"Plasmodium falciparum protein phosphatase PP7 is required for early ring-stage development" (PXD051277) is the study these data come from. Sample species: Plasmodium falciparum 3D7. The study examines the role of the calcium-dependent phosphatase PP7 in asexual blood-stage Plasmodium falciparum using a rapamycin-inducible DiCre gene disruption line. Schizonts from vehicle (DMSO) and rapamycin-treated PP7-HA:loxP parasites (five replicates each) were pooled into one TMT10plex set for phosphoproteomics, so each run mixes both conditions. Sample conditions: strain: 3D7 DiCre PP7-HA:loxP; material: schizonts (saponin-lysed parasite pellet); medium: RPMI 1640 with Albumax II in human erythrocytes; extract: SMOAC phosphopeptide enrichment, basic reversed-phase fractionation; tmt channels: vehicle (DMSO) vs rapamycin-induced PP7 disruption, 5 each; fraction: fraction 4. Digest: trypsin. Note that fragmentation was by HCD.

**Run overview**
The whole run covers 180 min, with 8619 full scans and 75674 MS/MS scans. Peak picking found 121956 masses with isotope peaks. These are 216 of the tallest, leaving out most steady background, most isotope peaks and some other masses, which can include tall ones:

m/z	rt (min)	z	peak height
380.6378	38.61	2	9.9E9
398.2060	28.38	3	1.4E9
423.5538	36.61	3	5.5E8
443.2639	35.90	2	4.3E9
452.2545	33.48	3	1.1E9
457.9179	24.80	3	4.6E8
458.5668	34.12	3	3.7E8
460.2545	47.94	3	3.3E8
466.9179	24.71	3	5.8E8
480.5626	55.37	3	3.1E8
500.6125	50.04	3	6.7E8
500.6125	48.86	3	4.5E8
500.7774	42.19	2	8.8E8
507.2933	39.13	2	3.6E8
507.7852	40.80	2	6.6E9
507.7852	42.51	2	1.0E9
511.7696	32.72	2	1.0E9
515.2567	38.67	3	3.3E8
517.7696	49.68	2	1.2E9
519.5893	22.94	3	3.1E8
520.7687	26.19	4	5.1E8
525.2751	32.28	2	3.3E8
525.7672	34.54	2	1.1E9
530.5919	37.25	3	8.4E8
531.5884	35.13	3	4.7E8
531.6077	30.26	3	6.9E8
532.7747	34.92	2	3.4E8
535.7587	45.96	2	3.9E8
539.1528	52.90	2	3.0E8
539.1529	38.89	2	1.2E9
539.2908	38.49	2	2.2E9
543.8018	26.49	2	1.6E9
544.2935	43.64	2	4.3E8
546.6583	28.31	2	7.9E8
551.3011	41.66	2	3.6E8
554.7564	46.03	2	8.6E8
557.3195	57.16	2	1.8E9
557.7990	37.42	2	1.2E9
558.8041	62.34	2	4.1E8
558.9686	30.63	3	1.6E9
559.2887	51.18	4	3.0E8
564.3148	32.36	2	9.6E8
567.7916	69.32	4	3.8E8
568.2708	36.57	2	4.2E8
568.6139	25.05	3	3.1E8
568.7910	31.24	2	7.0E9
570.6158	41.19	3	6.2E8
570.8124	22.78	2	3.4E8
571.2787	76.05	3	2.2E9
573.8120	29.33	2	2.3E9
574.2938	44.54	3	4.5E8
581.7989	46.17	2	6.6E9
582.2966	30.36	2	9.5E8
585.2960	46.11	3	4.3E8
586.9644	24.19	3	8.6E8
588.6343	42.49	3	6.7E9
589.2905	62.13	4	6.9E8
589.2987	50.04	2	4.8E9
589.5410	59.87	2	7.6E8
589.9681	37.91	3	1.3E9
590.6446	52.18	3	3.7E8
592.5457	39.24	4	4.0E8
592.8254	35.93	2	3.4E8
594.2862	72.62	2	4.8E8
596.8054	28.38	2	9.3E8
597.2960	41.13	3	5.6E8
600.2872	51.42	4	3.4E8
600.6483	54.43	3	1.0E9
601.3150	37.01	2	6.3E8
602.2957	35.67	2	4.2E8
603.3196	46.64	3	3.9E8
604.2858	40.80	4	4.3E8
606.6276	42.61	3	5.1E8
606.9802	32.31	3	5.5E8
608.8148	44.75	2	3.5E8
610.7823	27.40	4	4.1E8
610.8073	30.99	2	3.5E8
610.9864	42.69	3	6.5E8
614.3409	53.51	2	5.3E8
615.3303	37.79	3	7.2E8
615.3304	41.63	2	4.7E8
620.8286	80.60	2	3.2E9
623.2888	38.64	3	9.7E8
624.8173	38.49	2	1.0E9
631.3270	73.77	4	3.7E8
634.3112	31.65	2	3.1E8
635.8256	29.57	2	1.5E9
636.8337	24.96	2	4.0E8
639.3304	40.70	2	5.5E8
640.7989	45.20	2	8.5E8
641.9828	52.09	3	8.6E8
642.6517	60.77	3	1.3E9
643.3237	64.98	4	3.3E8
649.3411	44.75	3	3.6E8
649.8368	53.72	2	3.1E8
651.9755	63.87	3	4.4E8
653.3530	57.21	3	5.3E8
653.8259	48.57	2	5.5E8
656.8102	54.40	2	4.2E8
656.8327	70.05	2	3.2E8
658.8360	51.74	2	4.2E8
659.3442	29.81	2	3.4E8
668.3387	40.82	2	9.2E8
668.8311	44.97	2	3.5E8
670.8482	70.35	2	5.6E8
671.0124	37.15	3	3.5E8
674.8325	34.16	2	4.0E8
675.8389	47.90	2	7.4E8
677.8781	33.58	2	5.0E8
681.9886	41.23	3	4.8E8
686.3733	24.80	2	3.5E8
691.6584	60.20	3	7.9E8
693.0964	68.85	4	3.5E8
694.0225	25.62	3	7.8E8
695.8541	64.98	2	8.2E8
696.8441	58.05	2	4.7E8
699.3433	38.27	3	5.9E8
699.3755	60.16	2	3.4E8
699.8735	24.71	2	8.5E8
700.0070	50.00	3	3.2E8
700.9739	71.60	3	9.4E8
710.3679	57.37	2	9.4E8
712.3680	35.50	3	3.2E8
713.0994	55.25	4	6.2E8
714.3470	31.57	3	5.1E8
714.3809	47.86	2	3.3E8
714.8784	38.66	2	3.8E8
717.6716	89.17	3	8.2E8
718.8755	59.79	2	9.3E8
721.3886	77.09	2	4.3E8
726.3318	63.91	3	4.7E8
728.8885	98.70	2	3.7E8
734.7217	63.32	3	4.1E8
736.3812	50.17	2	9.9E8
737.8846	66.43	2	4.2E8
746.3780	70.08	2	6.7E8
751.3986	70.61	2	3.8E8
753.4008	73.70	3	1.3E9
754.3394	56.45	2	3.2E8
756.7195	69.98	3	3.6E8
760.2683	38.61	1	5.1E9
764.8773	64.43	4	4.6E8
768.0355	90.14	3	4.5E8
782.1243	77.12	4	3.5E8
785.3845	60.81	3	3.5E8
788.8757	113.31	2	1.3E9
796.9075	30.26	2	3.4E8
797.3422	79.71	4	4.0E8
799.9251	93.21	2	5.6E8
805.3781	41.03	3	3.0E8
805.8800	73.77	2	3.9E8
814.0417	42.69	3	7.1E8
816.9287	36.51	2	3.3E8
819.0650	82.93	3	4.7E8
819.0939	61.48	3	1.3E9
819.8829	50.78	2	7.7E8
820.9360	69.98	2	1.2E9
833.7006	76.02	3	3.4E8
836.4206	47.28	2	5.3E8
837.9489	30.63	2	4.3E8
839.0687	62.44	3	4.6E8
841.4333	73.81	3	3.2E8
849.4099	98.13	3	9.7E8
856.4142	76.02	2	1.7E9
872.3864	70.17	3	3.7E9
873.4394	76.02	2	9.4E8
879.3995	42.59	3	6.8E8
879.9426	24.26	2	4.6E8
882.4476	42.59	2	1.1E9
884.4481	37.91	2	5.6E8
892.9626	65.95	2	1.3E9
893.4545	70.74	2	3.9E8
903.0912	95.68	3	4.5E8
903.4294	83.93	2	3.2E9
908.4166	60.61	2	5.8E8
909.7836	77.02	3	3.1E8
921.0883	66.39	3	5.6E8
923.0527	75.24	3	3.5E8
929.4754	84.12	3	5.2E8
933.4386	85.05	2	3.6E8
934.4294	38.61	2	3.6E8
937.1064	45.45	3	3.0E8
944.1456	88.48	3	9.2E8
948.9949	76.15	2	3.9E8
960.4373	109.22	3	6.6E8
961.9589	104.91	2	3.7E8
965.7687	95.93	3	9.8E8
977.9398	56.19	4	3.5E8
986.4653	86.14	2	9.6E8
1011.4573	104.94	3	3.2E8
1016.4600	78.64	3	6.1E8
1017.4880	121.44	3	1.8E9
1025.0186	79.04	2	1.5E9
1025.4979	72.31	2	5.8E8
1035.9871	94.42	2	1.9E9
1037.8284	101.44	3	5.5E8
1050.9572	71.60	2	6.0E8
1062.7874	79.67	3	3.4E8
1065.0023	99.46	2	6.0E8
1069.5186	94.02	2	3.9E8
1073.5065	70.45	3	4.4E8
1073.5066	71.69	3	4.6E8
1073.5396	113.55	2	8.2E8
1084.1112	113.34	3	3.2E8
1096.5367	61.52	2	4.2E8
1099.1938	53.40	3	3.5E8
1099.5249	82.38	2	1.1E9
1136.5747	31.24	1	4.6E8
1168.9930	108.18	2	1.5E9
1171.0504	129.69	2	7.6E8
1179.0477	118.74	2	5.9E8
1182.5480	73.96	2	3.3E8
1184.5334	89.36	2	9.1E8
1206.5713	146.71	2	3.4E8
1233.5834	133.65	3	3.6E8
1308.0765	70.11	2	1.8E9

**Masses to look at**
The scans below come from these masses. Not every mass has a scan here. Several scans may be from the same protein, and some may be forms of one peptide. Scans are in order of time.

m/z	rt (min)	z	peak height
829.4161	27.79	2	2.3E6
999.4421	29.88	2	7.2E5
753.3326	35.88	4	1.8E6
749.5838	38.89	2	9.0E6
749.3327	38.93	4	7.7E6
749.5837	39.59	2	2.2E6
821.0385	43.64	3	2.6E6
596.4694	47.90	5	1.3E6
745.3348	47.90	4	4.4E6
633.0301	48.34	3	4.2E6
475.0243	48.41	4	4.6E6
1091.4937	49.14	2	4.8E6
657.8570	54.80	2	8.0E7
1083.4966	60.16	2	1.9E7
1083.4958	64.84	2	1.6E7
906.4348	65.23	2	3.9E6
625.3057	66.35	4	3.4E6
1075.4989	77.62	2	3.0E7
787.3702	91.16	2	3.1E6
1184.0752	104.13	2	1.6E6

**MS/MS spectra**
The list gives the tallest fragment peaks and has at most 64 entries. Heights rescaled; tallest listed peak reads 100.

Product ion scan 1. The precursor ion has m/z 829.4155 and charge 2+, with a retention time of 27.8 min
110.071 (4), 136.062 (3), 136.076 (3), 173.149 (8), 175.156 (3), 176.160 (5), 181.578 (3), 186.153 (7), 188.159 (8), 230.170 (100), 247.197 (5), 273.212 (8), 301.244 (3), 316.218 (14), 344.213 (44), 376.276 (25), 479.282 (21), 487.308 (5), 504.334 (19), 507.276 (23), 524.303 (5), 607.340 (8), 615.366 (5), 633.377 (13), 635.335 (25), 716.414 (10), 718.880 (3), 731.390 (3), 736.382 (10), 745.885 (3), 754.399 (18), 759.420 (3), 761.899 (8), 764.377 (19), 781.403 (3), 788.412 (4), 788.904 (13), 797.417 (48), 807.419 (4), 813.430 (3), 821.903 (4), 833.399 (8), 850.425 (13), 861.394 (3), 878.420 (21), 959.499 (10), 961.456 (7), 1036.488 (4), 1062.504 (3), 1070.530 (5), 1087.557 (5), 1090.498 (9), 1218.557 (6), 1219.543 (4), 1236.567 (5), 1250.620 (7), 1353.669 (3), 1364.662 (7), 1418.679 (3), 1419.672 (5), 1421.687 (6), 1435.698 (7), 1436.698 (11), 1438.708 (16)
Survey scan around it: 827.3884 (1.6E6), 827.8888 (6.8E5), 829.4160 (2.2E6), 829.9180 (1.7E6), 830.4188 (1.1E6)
Putative IDs:
  [TMT6plex]-NYQENM[Oxidation]EQK[TMT6plex] (99%)
Interpreted peaks: imm Y = 136.076; whole tag = 230.170; a1 = 316.218; b1 = 344.213; y1 = 376.276; a2 = 479.282; y2-17 = 487.308; y2 = 504.334; b2 = 507.276; a3 = 607.340; y3-18 = 615.366; y3 = 633.377; b3 = 635.335; y4-64 = 716.414; a4 = 736.382; b4 = 764.377; precursor-64^2+ = 797.417; a5 = 850.425; b5-17 = 861.394; b5 = 878.420; y6-64 = 959.499; b6-64 = 961.456; y7-64 = 1087.557; b7-64 = 1090.498; b8-64 = 1218.557; y8-64 = 1250.620

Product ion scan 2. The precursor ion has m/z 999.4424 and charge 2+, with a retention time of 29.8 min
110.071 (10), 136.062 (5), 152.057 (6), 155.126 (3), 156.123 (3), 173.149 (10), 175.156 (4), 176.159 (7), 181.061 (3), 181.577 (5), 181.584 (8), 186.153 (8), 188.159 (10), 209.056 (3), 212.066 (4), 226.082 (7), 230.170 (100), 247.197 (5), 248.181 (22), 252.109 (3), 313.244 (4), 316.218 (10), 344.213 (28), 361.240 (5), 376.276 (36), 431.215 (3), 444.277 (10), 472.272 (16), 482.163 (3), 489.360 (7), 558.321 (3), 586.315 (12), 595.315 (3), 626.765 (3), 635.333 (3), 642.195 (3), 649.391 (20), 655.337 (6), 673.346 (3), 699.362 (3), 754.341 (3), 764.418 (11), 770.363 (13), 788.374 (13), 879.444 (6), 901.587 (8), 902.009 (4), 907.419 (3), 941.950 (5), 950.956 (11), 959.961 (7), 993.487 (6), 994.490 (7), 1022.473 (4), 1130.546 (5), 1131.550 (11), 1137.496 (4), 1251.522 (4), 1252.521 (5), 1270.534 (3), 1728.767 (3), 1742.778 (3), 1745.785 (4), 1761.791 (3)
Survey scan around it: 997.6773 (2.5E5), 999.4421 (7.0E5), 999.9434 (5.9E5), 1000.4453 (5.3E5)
Putative IDs:
  [TMT6plex]-NQNS[Phospho]DHNDDC[Carbamidomethyl]IK[TMT6plex] (99%)
Interpreted peaks: imm H = 110.071; whole tag = 230.170; a1 = 316.218; b1 = 344.213; y1 = 376.276; a2 = 444.277; b2 = 472.272; internal DHND = 482.163; y2 = 489.360; a3 = 558.321; b3 = 586.315; y3 = 649.391; b4-98 = 655.337; y4 = 764.418; b5-98 = 770.363; y5 = 879.444; b6-98 = 907.419; y6 = 993.487; y6 isotope = 994.490; y7 = 1130.546; b9-98 = 1251.522; b9-98 isotope = 1252.521

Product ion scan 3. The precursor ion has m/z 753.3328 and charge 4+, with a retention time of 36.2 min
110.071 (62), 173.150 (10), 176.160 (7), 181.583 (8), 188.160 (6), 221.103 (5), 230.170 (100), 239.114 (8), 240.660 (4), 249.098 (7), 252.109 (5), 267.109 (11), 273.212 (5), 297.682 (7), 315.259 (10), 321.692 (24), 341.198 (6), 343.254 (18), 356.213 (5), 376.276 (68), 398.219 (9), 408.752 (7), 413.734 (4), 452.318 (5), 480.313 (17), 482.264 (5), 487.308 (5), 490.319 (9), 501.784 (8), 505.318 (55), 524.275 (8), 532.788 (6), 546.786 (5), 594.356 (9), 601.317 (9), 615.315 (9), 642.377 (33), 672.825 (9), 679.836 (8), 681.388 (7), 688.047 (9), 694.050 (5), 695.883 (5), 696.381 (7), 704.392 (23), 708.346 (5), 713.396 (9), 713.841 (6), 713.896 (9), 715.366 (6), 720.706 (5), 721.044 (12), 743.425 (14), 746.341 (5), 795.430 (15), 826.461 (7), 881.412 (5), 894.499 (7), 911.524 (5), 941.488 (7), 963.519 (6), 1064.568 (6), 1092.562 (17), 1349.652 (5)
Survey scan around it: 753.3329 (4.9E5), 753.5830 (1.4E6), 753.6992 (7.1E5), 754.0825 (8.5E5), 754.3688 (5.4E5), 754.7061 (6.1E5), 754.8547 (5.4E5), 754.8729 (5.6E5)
Putative IDs:
  [TMT6plex]-IHNSNVS[Phospho]EHEGGSSNM[Oxidation]DM[Oxidation]THEK[TMT6plex] (99%)
Interpreted peaks: imm H = 110.071; internal TH-18 = 221.103; whole tag = 230.170; internal TH = 239.114; b2^2+ = 240.660; internal EH-18 = 249.098; internal HN = 252.109; internal EH = 267.109; b3^2+ = 297.682; a1 = 315.259; y3^2+ = 321.692; b4^2+ = 341.198; b1 = 343.254; y1 = 376.276; b5^2+ = 398.219; a2 = 452.318; b2 = 480.313; b7-98^2+ = 482.264; y2-18 = 487.308; y2 = 505.318; b8-98^2+ = 546.786; b3 = 594.356; b9-98^2+ = 615.315; y3 = 642.377; b10-98^2+ = 679.836; b4 = 681.388; b11-98^2+ = 708.346; y4 = 743.425; b5 = 795.430; y5-64 = 826.461; b6 = 894.499; y6-64 = 941.488; b7-98 = 963.519; b8-98 = 1092.562

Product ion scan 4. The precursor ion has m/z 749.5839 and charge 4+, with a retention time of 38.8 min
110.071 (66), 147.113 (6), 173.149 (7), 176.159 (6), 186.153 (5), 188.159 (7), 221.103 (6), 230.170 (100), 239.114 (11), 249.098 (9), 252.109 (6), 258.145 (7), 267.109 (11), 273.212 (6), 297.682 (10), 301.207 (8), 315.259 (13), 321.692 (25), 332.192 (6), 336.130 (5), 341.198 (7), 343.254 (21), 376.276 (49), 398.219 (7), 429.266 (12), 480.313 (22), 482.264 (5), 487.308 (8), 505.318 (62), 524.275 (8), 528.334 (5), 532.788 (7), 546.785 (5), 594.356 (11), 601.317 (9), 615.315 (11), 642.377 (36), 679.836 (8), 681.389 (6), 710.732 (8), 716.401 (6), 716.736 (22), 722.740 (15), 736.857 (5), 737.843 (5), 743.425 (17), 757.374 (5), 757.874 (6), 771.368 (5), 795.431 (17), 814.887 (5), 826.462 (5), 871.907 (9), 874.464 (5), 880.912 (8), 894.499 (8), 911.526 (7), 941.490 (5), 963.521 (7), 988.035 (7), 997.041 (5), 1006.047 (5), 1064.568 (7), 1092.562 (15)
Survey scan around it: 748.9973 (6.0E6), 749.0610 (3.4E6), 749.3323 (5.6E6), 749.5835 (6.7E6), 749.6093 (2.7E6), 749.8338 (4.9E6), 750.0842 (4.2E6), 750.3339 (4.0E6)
Putative IDs:
  [TMT6plex]-IHNSNVS[Phospho]EHEGGSSNM[Oxidation]DMTHEK[TMT6plex] picked at isotope +1 (95%)
Interpreted peaks: imm H = 110.071; internal TH-18 = 221.103; whole tag = 230.170; internal TH = 239.114; internal EH-18 = 249.098; internal HN = 252.109; internal EH = 267.109; b3^2+ = 297.682; a1 = 315.259; y3^2+ = 321.692; b4-18^2+ = 332.192; b4^2+ = 341.198; b1 = 343.254; y1 = 376.276; b5^2+ = 398.219; b2 = 480.313; b7-98^2+ = 482.264; y2-18 = 487.308; y2 = 505.318; b8-98^2+ = 546.785; b3 = 594.356; b9-98^2+ = 615.315; y3 = 642.377; b10-98^2+ = 679.836; b4 = 681.389; b12-98^2+ = 736.857; y4 = 743.425; b5 = 795.431; y5 = 874.464; b15-98^2+ = 880.912; b6 = 894.499; b7-98 = 963.521; b8-98 = 1092.562

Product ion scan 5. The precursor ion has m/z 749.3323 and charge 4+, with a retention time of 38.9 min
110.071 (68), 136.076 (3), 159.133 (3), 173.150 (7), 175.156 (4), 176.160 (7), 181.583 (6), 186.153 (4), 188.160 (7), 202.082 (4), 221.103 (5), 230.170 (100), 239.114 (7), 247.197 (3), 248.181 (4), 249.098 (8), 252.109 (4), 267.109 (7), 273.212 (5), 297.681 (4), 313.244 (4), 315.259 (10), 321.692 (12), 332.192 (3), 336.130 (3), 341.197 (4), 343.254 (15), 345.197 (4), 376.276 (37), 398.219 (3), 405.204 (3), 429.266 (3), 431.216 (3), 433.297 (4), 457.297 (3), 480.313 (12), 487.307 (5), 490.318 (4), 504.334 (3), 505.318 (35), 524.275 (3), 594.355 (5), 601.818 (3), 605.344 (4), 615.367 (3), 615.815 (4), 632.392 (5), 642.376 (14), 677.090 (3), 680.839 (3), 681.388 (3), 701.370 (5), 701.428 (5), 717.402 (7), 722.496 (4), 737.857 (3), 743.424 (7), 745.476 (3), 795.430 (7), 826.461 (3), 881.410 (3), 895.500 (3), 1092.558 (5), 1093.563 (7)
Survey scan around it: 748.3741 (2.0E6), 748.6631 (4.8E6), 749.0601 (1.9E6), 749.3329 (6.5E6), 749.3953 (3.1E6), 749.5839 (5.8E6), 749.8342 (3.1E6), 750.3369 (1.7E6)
Putative IDs:
  [TMT6plex]-IHNSNVS[Phospho]EHEGGSSNM[Oxidation]DMTHEK[TMT6plex] (30%)
  [TMT6plex]-IHNSNVSEHEGGSS[Phospho]NM[Oxidation]DMTHEK[TMT6plex] (20%)
  [TMT6plex]-IHNSNVSEHEGGS[Phospho]SNM[Oxidation]DMTHEK[TMT6plex] (20%)
  [TMT6plex]-IHNSNVS[Phospho]EHEGGSSNMDM[Oxidation]THEK[TMT6plex] (15%)
The peaks do not settle the modification site.
Interpreted peaks (best match): imm H = 110.071; internal NS = 202.082; internal TH-18 = 221.103; whole tag = 230.170; internal TH = 239.114; internal EH-18 = 249.098; internal HN = 252.109; internal EH = 267.109; b3^2+ = 297.681; a1 = 315.259; y3^2+ = 321.692; b4-18^2+ = 332.192; b4^2+ = 341.197; b1 = 343.254; y1 = 376.276; b5^2+ = 398.219; b2 = 480.313; y2-18 = 487.307; y2 = 505.318; b3 = 594.355; y3 = 642.376; b4 = 681.388; y4 = 743.424; b5 = 795.430; b8-98 = 1092.558

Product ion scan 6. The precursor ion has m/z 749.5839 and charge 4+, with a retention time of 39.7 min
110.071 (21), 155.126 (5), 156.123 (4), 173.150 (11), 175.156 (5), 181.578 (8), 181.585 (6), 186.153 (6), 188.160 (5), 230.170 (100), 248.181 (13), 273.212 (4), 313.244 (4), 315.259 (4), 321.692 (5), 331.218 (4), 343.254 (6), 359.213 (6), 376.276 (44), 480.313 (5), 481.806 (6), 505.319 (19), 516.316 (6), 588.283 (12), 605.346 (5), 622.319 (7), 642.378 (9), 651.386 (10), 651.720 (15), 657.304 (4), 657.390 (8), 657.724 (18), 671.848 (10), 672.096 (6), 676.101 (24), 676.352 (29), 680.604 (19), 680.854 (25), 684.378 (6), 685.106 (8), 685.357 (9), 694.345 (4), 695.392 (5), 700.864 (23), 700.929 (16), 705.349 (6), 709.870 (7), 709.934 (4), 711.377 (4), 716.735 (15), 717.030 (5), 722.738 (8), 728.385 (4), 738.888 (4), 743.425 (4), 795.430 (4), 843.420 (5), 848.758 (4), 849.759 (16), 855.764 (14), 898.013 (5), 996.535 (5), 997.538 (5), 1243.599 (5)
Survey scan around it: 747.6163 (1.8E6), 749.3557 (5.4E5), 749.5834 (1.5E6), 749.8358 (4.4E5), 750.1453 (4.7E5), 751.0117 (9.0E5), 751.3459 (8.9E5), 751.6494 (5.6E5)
Putative IDs:
  [TMT6plex]-IHNSNVSEHEGGS[Phospho]SNM[Oxidation]DMTHEK[TMT6plex] picked at isotope +1 (25%)
  [TMT6plex]-IHNSNVSEHEGGSS[Phospho]NM[Oxidation]DMTHEK[TMT6plex] picked at isotope +1 (25%)
  [TMT6plex]-IHNSNVSEHEGGS[Phospho]SNMDM[Oxidation]THEK[TMT6plex] picked at isotope +1 (20%)
  [TMT6plex]-IHNSNVS[Phospho]EHEGGSSNM[Oxidation]DMTHEK[TMT6plex] picked at isotope +1 (20%)
The peaks do not settle the modification site.
Interpreted peaks (best match): imm H = 110.071; whole tag = 230.170; a1 = 315.259; y3^2+ = 321.692; b1 = 343.254; y1 = 376.276; b2 = 480.313; y2 = 505.319; y3 = 642.378; y4 = 743.425; b5 = 795.430

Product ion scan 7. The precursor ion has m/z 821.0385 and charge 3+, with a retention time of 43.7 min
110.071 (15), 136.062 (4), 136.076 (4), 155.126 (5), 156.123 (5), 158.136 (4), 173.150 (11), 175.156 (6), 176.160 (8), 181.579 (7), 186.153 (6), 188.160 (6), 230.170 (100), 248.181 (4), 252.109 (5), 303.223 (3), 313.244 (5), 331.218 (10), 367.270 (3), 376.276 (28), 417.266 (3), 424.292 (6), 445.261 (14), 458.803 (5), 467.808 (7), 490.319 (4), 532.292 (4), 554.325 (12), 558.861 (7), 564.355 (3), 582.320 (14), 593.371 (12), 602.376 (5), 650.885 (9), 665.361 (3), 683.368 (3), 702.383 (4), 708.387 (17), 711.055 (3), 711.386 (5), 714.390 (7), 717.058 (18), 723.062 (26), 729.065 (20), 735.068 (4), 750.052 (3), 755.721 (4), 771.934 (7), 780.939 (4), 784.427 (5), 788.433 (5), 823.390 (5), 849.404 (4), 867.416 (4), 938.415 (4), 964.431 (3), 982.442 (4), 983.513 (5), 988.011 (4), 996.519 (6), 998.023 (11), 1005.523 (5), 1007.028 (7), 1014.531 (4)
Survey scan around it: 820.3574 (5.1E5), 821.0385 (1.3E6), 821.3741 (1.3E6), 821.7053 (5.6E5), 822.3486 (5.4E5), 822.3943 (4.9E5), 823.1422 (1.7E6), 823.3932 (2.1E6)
Putative IDs:
  [TMT6plex]-TNHTS[Phospho]DDS[Phospho]SIS[Phospho]NK[TMT6plex]K[TMT6plex] (60%)
  [TMT6plex]-TNHTS[Phospho]DDS[Phospho]S[Phospho]ISNK[TMT6plex]K[TMT6plex] (25%)
  [TMT6plex]-TNHTS[Phospho]DDSS[Phospho]IS[Phospho]NK[TMT6plex]K[TMT6plex] (5%)
The peaks do not settle the modification site.
Interpreted peaks (best match): imm H = 110.071; whole tag = 230.170; a1 = 303.223; b1 = 331.218; y2^2+ = 367.270; y1 = 376.276; a2 = 417.266; y3^2+ = 424.292; b2 = 445.261; y4-98^2+ = 458.803; a3 = 554.325; y6-98^2+ = 558.861; b3 = 582.320; b4-18 = 665.361; b4 = 683.368; b6-98 = 867.416; b7-98 = 982.442

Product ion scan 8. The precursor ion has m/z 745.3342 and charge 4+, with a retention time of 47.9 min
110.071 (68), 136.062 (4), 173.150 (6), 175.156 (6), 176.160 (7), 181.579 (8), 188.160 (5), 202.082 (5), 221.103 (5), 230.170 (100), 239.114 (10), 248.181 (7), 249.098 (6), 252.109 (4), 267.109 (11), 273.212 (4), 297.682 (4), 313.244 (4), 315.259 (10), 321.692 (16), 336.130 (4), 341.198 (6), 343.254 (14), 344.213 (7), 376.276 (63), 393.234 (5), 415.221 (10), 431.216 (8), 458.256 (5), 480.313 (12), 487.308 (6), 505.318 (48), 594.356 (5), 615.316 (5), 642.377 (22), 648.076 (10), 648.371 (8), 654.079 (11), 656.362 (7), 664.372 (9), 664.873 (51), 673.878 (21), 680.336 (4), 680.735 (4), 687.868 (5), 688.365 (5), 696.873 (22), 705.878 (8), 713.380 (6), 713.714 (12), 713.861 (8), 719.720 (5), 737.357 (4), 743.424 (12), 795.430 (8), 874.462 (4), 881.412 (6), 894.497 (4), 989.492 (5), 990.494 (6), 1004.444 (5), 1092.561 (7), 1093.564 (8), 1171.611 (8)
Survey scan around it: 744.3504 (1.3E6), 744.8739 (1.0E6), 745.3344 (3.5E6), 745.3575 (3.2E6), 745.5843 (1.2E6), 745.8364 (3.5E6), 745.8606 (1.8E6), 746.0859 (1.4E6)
Against scan 3, this peptide measures about 31.99 Da lighter. The peaks in common include that scan's b4^2+, b5, b6, y1, y2, y3, y3^2+ and y4.
Putative IDs:
  [TMT6plex]-IHNSNVS[Phospho]EHEGGSSNMDMTHEK[TMT6plex] (85%)
  [TMT6plex]-IHNSNVSEHEGGS[Phospho]SNMDMTHEK[TMT6plex] (5%)
  [TMT6plex]-IHNSNVSEHEGGSS[Phospho]NMDMTHEK[TMT6plex] (5%)
The peaks do not settle the modification site.
Interpreted peaks (best match): imm H = 110.071; internal NS = 202.082; internal TH-18 = 221.103; whole tag = 230.170; internal TH = 239.114; internal EH-18 = 249.098; internal HN = 252.109; internal EH = 267.109; b3^2+ = 297.682; a1 = 315.259; y3^2+ = 321.692; b4^2+ = 341.198; b1 = 343.254; y1 = 376.276; b2 = 480.313; y2-18 = 487.308; y2 = 505.318; b3 = 594.356; b9-98^2+ = 615.316; y3 = 642.377; y4 = 743.424; b5 = 795.430; y5 = 874.462; b6 = 894.497; y6 = 989.492; y6 isotope = 990.494; b8-98 = 1092.561; b8-98 isotope = 1093.564

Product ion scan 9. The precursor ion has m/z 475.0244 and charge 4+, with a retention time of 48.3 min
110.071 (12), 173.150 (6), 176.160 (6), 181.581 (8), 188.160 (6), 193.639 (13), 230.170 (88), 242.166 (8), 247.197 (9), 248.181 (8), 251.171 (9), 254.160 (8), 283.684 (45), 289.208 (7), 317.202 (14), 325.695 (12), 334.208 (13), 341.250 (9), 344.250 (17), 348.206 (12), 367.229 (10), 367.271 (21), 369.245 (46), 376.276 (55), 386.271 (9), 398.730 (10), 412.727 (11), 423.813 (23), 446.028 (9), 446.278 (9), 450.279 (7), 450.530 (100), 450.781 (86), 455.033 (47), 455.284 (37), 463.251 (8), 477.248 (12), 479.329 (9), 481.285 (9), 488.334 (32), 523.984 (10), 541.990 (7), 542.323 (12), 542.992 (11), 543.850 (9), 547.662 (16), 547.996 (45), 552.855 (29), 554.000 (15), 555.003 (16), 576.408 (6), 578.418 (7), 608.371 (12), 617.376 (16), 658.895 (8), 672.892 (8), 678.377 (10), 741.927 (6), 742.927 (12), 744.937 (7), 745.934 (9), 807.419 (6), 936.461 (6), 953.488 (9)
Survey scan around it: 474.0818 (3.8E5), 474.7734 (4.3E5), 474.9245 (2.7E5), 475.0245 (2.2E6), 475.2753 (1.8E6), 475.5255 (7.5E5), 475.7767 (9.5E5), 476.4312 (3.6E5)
Putative IDs:
  [TMT6plex]-RPT[Phospho]EEEIK[TMT6plex]K[TMT6plex] (99%)
Interpreted peaks: b1^2+ = 193.639; whole tag = 230.170; b2^2+ = 242.166; b3-98^2+ = 283.684; b4-98^2+ = 348.206; y2^2+ = 367.271; y1 = 376.276; b1 = 386.271; b5-98^2+ = 412.727; y3^2+ = 423.813; precursor-98^4+ = 450.530; precursor-98^4+ isotope = 450.781; b6-98^2+ = 477.248; y4-18^2+ = 479.329; y4^2+ = 488.334; y5-18^2+ = 543.850; y5^2+ = 552.855; y6-18^2+ = 608.371; y6^2+ = 617.376; y7-98^2+ = 658.895; b6-98 = 953.488

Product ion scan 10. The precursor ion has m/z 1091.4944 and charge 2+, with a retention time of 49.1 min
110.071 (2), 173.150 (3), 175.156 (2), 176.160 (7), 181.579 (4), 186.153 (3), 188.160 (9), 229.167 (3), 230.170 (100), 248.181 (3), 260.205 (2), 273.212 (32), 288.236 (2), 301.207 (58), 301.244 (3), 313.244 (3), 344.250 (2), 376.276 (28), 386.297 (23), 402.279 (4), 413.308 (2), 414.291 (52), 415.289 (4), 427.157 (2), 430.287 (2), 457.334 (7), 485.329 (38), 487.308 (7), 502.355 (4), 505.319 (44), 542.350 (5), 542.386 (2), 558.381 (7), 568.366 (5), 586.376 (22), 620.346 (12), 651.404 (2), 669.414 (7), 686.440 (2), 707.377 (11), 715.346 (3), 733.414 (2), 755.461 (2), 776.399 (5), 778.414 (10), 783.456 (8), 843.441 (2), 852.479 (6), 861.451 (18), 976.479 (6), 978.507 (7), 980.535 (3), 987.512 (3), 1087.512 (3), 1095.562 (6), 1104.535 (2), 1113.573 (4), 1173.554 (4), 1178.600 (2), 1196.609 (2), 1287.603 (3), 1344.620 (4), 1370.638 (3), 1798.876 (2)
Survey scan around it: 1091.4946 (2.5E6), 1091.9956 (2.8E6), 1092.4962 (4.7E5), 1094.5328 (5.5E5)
Putative IDs:
  [TMT6plex]-ALATM[Oxidation]NS[Phospho]QDM[Oxidation]ASDEK[TMT6plex] (99%)
Interpreted peaks: whole tag = 230.170; a1 = 273.212; b1 = 301.207; y1 = 376.276; a2 = 386.297; b2 = 414.291; a3 = 457.334; b3 = 485.329; y2-18 = 487.308; y2 = 505.319; a4 = 558.381; b4-18 = 568.366; b4 = 586.376; y3 = 620.346; b5-64 = 669.414; y4 = 707.377; b5 = 733.414; y5 = 778.414; b6-64 = 783.456; y6-64 = 861.451; y7-64 = 976.479; y8-64 = 1104.535

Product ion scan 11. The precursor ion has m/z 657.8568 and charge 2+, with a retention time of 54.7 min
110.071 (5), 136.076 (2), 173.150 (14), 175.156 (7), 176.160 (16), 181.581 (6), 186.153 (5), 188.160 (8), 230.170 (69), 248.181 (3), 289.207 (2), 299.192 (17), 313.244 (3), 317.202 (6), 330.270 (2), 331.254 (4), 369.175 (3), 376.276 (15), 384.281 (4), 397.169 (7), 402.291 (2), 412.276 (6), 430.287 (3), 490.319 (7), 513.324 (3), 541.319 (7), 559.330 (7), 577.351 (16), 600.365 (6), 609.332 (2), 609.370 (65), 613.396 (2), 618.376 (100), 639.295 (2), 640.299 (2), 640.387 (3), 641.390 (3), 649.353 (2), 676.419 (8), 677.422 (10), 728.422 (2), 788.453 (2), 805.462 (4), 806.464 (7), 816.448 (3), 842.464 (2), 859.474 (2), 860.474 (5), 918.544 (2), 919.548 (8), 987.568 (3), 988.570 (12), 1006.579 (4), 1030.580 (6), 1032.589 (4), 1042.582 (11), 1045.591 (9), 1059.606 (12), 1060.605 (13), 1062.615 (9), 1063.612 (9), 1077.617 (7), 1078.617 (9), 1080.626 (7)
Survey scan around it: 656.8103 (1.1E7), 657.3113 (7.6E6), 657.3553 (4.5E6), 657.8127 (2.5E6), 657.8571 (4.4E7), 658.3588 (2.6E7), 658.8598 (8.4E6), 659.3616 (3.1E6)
Putative IDs:
  [TMT6plex]-S[Phospho]LEVSNK[TMT6plex] (90%)
Interpreted peaks: whole tag = 230.170; a1 = 369.175; y1 = 376.276; b1 = 397.169; b2-98 = 412.276; y2 = 490.319; b3-98 = 541.319; y3 = 577.351; b3 = 639.295; b4-98 = 640.387; y4 = 676.419; y5 = 805.462; y6 = 918.544

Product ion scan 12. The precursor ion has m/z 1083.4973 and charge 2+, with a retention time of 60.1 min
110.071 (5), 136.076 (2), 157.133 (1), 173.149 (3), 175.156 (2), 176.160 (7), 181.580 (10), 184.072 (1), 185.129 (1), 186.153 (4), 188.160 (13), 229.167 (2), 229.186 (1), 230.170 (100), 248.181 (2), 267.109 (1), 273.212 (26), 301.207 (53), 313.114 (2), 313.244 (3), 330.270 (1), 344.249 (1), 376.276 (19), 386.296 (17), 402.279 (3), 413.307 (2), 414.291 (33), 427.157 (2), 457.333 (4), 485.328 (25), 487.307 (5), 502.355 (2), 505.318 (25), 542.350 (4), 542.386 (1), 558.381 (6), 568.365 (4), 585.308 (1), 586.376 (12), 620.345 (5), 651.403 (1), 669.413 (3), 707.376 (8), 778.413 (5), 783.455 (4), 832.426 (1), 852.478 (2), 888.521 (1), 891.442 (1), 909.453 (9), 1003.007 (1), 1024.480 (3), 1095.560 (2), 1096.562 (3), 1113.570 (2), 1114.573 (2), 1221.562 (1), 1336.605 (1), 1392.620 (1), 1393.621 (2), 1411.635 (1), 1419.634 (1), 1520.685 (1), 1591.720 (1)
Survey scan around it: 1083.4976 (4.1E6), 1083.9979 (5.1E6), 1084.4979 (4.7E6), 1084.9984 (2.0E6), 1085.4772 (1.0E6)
Relative to scan 10, the neutral mass is about 15.99 Da lighter. The peaks in common include scan 10's b2, b3, b4, y1, y2, y3, y4 and y5.
Putative IDs:
  [TMT6plex]-ALATM[Oxidation]NS[Phospho]QDMASDEK[TMT6plex] (98%)
Interpreted peaks: internal LA-28 = 157.133; internal LA = 185.129; whole tag = 230.170; a1 = 273.212; b1 = 301.207; y1 = 376.276; a2 = 386.296; b2 = 414.291; a3 = 457.333; b3 = 485.328; y2-18 = 487.307; y2 = 505.318; a4 = 558.381; b4-18 = 568.365; b4 = 586.376; y3 = 620.345; b5-64 = 669.413; y4 = 707.376; y5 = 778.413; b6-64 = 783.455; y6-18 = 891.442; y6 = 909.453; y7 = 1024.480; y9-98 = 1221.562

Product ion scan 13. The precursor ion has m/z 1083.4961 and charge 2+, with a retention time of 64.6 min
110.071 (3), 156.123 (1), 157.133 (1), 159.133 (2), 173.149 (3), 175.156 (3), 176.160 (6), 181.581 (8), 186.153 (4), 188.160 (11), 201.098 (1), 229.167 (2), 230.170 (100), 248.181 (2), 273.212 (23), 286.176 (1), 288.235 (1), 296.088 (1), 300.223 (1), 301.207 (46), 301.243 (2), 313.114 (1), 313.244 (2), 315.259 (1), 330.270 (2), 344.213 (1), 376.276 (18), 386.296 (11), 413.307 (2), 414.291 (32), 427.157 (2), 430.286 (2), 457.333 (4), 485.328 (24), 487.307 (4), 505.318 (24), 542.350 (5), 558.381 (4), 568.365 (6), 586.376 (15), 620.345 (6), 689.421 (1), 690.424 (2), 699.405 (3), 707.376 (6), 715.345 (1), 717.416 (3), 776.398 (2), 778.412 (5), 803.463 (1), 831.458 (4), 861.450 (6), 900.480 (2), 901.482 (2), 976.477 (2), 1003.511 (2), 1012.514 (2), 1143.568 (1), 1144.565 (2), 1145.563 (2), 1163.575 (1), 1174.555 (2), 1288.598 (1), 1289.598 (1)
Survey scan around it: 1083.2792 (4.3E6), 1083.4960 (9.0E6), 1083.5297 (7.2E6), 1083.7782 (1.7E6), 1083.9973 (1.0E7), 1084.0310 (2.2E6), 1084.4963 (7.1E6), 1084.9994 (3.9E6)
Same precursor as scan 12, but 4 min later. A modification may sit on another residue here, which would move the fragments between the two sites. The peaks in common include scan 12's b2, b3, b4, y1, y2, y3, y4 and y5.
Putative IDs:
  [TMT6plex]-ALATMNS[Phospho]QDM[Oxidation]ASDEK[TMT6plex] (99%)
Interpreted peaks: whole tag = 230.170; a1 = 273.212; internal LAT = 286.176; b1 = 301.207; y1 = 376.276; a2 = 386.296; b2 = 414.291; a3 = 457.333; b3 = 485.328; y2-18 = 487.307; y2 = 505.318; a4 = 558.381; b4-18 = 568.365; b4 = 586.376; y3 = 620.345; a5 = 689.421; b5-18 = 699.405; y4 = 707.376; b5 = 717.416; y5 = 778.412; a6 = 803.463; b6 = 831.458; y6-64 = 861.450; b7-98 = 900.480; b7-98 isotope = 901.482; y7-64 = 976.477; b9-98 = 1143.568

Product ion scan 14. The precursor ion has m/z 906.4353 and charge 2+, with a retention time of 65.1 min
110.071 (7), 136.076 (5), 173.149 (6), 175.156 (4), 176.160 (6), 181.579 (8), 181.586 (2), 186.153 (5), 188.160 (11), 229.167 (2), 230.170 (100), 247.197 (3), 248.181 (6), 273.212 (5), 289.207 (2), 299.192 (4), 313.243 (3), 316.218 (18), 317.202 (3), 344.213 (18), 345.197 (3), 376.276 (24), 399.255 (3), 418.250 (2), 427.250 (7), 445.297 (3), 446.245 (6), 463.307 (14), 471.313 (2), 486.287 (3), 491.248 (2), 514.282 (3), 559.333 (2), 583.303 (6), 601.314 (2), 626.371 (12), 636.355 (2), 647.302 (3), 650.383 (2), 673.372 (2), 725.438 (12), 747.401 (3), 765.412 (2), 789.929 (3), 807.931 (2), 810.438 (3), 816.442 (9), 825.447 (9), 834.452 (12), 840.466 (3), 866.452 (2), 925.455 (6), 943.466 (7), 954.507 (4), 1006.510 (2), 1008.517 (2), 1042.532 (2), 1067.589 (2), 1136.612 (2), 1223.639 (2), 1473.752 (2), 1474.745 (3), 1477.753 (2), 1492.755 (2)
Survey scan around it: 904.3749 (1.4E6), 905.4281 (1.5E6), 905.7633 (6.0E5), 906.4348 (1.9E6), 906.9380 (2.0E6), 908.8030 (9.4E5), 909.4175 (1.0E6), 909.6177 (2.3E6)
Putative IDs:
  [TMT6plex]-NM[Oxidation]SS[Phospho]LNDVYSK[TMT6plex] (65%)
  [TMT6plex]-NM[Oxidation]S[Phospho]SLNDVYSK[TMT6plex] (30%)
The peaks do not settle the modification site.
Interpreted peaks (best match): imm Y = 136.076; whole tag = 230.170; a1 = 316.218; b1 = 344.213; y1 = 376.276; b2-64 = 427.250; y2-18 = 445.297; y2 = 463.307; b2 = 491.248; b3-64 = 514.282; y3 = 626.371; b4-98 = 647.302; y4 = 725.438; y5 = 840.466; y6 = 954.507; y7 = 1067.589; y8-98 = 1136.612; y9-98 = 1223.639

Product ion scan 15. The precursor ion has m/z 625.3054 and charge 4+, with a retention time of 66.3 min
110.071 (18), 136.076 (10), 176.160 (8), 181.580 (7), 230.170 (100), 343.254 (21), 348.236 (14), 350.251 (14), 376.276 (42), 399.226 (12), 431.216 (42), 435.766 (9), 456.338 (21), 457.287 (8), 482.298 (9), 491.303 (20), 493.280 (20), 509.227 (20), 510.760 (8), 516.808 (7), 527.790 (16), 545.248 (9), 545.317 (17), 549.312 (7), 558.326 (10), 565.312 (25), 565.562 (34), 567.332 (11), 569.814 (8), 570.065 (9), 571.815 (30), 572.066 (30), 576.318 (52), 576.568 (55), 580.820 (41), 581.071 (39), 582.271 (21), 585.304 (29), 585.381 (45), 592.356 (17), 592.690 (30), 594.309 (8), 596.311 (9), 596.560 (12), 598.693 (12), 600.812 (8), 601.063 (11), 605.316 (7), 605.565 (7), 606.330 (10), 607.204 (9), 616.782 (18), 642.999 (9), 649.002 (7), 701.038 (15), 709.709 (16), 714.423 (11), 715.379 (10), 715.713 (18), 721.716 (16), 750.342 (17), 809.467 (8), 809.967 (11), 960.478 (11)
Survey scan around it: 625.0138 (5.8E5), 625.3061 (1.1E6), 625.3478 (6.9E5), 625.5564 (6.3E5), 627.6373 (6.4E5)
Putative IDs:
  [TMT6plex]-LLEERDS[Phospho]DTS[Phospho]K[TMT6plex]DDK[TMT6plex] (90%)
  [TMT6plex]-LLEERDS[Phospho]DT[Phospho]SK[TMT6plex]DDK[TMT6plex] (5%)
The peaks do not settle the modification site.
Interpreted peaks (best match): whole tag = 230.170; b1 = 343.254; y1 = 376.276; b5^2+ = 435.766; b2 = 456.338; y4^2+ = 482.298; y2 = 491.303; b6^2+ = 493.280; y5-98^2+ = 516.808; b7-98^2+ = 527.790; y6-98^2+ = 567.332; b8-98^2+ = 585.304; b3 = 585.381; precursor-98^4+ = 600.812; precursor-98^4+ isotope = 601.063; y3 = 606.330; b4 = 714.423

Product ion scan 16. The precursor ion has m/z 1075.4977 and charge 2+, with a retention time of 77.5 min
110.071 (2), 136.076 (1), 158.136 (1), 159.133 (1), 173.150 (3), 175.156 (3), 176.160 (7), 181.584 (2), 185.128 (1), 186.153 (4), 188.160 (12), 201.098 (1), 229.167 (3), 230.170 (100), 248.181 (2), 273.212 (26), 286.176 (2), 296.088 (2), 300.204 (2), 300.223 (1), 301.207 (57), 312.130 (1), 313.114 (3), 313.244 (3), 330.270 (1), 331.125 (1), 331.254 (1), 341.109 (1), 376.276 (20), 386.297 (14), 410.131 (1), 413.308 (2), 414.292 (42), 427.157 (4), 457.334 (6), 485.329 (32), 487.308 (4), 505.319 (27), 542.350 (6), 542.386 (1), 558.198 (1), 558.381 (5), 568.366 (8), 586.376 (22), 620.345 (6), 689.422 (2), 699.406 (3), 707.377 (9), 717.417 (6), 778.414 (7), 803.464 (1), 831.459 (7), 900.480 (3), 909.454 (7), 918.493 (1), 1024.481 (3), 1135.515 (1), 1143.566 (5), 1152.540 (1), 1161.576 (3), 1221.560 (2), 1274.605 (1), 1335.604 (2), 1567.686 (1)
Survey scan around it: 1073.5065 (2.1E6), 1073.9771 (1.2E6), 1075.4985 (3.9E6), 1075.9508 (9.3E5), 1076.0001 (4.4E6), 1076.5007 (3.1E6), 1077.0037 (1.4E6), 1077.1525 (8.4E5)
Against scan 13, the neutral mass is about 16.00 Da lighter. Shared peaks include scan 13's b4, b5, b6, y1, y2, y3, y4 and y5.
Putative IDs:
  [TMT6plex]-ALATMNS[Phospho]QDMASDEK[TMT6plex] (99%)
Interpreted peaks: internal LA = 185.128; whole tag = 230.170; a1 = 273.212; internal LAT = 286.176; b1 = 301.207; y1 = 376.276; a2 = 386.297; b2 = 414.292; a3 = 457.334; b3 = 485.329; y2-18 = 487.308; y2 = 505.319; a4 = 558.381; b4-18 = 568.366; b4 = 586.376; y3 = 620.345; a5 = 689.422; b5-18 = 699.406; y4 = 707.377; b5 = 717.417; y5 = 778.414; a6 = 803.464; b6 = 831.459; b7-98 = 900.480; y6 = 909.454; y7 = 1024.481; y8-17 = 1135.515; b9-98 = 1143.566; y8 = 1152.540; y9-98 = 1221.560; b10-98 = 1274.605; y10-98 = 1335.604; y12-98 = 1567.686

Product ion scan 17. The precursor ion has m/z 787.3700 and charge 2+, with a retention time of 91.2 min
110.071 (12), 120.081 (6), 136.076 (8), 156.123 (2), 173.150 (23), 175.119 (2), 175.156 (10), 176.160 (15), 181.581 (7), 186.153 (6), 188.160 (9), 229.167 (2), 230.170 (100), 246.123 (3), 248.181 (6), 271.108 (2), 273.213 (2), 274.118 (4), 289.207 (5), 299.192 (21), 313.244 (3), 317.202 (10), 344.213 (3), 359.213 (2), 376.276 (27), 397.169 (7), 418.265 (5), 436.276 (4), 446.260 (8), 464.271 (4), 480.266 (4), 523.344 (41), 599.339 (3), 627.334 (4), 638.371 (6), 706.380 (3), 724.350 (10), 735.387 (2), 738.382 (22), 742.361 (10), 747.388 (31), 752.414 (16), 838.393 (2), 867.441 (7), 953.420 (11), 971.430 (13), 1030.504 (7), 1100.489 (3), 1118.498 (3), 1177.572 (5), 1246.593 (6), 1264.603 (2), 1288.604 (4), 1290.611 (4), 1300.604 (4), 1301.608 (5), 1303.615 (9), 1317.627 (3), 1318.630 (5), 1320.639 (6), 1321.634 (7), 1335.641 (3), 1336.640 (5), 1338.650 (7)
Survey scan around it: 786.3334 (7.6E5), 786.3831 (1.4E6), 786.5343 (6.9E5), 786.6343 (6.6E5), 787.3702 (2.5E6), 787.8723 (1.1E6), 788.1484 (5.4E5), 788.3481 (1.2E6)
Putative IDs:
  [TMT6plex]-S[Phospho]FYDNDFK[TMT6plex] (99%)
Interpreted peaks: imm F = 120.081; imm Y = 136.076; whole tag = 230.170; y1 = 376.276; b1 = 397.169; b2-98 = 446.260; y2 = 523.344; y3 = 638.371; b4-98 = 724.350; y4-17 = 735.387; precursor-98^2+ = 738.382; y4 = 752.414; b5-98 = 838.393; y5 = 867.441; b6-98 = 953.420; y6 = 1030.504; b7-98 = 1100.489; y7 = 1177.572

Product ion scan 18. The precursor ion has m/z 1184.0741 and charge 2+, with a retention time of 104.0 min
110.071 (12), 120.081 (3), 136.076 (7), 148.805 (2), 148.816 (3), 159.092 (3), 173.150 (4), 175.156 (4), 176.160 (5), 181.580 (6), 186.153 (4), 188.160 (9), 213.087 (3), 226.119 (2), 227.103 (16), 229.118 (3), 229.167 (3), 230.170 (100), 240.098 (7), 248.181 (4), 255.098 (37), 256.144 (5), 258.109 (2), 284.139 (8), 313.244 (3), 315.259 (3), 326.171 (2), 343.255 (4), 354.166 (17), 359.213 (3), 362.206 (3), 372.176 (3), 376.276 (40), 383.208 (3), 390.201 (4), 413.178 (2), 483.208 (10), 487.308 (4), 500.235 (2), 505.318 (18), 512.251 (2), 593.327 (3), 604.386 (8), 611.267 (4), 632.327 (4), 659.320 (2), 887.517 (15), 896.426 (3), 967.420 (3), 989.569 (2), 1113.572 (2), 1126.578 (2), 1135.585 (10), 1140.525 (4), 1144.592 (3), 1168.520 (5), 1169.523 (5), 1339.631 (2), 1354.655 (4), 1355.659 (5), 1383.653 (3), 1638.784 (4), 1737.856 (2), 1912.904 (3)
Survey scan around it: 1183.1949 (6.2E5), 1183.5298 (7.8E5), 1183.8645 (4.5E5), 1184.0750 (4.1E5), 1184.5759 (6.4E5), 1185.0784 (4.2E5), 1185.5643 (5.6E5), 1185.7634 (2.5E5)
Putative IDs:
  [Acetyl]-T[Phospho]EVEQQRGSELTPWVEK[TMT6plex] (75%)
  [Acetyl]-TEVEQQRGSELT[Phospho]PWVEK[TMT6plex] (20%)
The peaks do not settle the modification site.
Interpreted peaks (best match): imm W = 159.092; whole tag = 230.170; b2-98 = 255.098; b3-98 = 354.166; y1 = 376.276; internal PWV = 383.208; b4-98 = 483.208; y2-18 = 487.308; y2 = 505.318; internal PWVE = 512.251; y3 = 604.386; b5-98 = 611.267; y5 = 887.517; b10-98 = 1168.520; b10-98 isotope = 1169.523

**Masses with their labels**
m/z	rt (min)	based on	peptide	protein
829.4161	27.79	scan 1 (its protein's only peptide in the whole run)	[TMT6plex]-NYQENM[Oxidation]EQK[TMT6plex]	Proteasome subunit alpha type (Q8IDG2) (rests on one peptide)
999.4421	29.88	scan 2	[TMT6plex]-NQNS[Phospho]DHNDDC[Carbamidomethyl]IK[TMT6plex]	Uncharacterized protein (C0H4L9)
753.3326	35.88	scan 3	[TMT6plex]-IHNSNVS[Phospho]EHEGGSSNM[Oxidation]DM[Oxidation]THEK[TMT6plex]	Uncharacterized protein (C0H4L9)
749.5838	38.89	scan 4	[TMT6plex]-IHNSNVS[Phospho]EHEGGSSNM[Oxidation]DMTHEK[TMT6plex] picked at isotope +1	Uncharacterized protein (C0H4L9)
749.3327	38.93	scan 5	[TMT6plex]-IHNSNVS[Phospho]EHEGGSSNM[Oxidation]DMTHEK[TMT6plex] (site uncertain)	Uncharacterized protein (C0H4L9)
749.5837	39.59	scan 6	[TMT6plex]-IHNSNVSEHEGGS[Phospho]SNM[Oxidation]DMTHEK[TMT6plex] picked at isotope +1 (site uncertain)	Uncharacterized protein (C0H4L9)
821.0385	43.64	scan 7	[TMT6plex]-TNHTS[Phospho]DDS[Phospho]SIS[Phospho]NK[TMT6plex]K[TMT6plex] (site uncertain)	Uncharacterized protein (Q8I1Q4)
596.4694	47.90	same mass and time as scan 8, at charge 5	[TMT6plex]-IHNSNVS[Phospho]EHEGGSSNMDMTHEK[TMT6plex] (site uncertain)	Uncharacterized protein (C0H4L9)
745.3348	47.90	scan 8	[TMT6plex]-IHNSNVS[Phospho]EHEGGSSNMDMTHEK[TMT6plex] (site uncertain)	Uncharacterized protein (C0H4L9)
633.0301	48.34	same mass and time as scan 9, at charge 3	[TMT6plex]-RPT[Phospho]EEEIK[TMT6plex]K[TMT6plex]	Uncharacterized protein (Q8I1Q4)
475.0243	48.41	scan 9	[TMT6plex]-RPT[Phospho]EEEIK[TMT6plex]K[TMT6plex]	Uncharacterized protein (Q8I1Q4)
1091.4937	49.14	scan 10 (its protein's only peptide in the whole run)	[TMT6plex]-ALATM[Oxidation]NS[Phospho]QDM[Oxidation]ASDEK[TMT6plex]	Transcription elongation factor s-II, putative (Q8IBV2) (rests on one peptide)
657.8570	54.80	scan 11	[TMT6plex]-S[Phospho]LEVSNK[TMT6plex]	Uncharacterized protein (C0H4L9)
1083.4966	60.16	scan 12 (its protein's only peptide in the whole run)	[TMT6plex]-ALATM[Oxidation]NS[Phospho]QDMASDEK[TMT6plex]	Transcription elongation factor s-II, putative (Q8IBV2) (rests on one peptide)
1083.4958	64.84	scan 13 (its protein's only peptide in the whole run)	[TMT6plex]-ALATMNS[Phospho]QDM[Oxidation]ASDEK[TMT6plex]	Transcription elongation factor s-II, putative (Q8IBV2) (rests on one peptide)
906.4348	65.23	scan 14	[TMT6plex]-NM[Oxidation]SS[Phospho]LNDVYSK[TMT6plex] (site uncertain)	Uncharacterized protein (Q8I1Q4)
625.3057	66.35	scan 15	[TMT6plex]-LLEERDS[Phospho]DTS[Phospho]K[TMT6plex]DDK[TMT6plex] (site uncertain)	Uncharacterized protein (C0H4L9)
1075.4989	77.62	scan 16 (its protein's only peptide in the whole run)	[TMT6plex]-ALATMNS[Phospho]QDMASDEK[TMT6plex]	Transcription elongation factor s-II, putative (Q8IBV2) (rests on one peptide)
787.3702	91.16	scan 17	[TMT6plex]-S[Phospho]FYDNDFK[TMT6plex]	Uncharacterized protein (C0H4L9)
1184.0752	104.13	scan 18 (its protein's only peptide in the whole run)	[Acetyl]-T[Phospho]EVEQQRGSELTPWVEK[TMT6plex] (site uncertain)	Replication factor C subunit 3, putative (Q8IKK4) (rests on one peptide)

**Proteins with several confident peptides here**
- Scans 2, 3, 4, 5, 6, 8, 11, 15 and 17: 5 peptides of Uncharacterized protein (PF3D7_0707200, C0H4L9). These scans cover residues 44-57, 468-479, 488-509, 736-742 and 1662-1669 of its 2129 residues.
- Scans 7, 9 and 14: 3 peptides of Uncharacterized protein (PF3D7_0418300, Q8I1Q4). These scans cover residues 79-89, 111-124 and 138-146 of its 992 residues.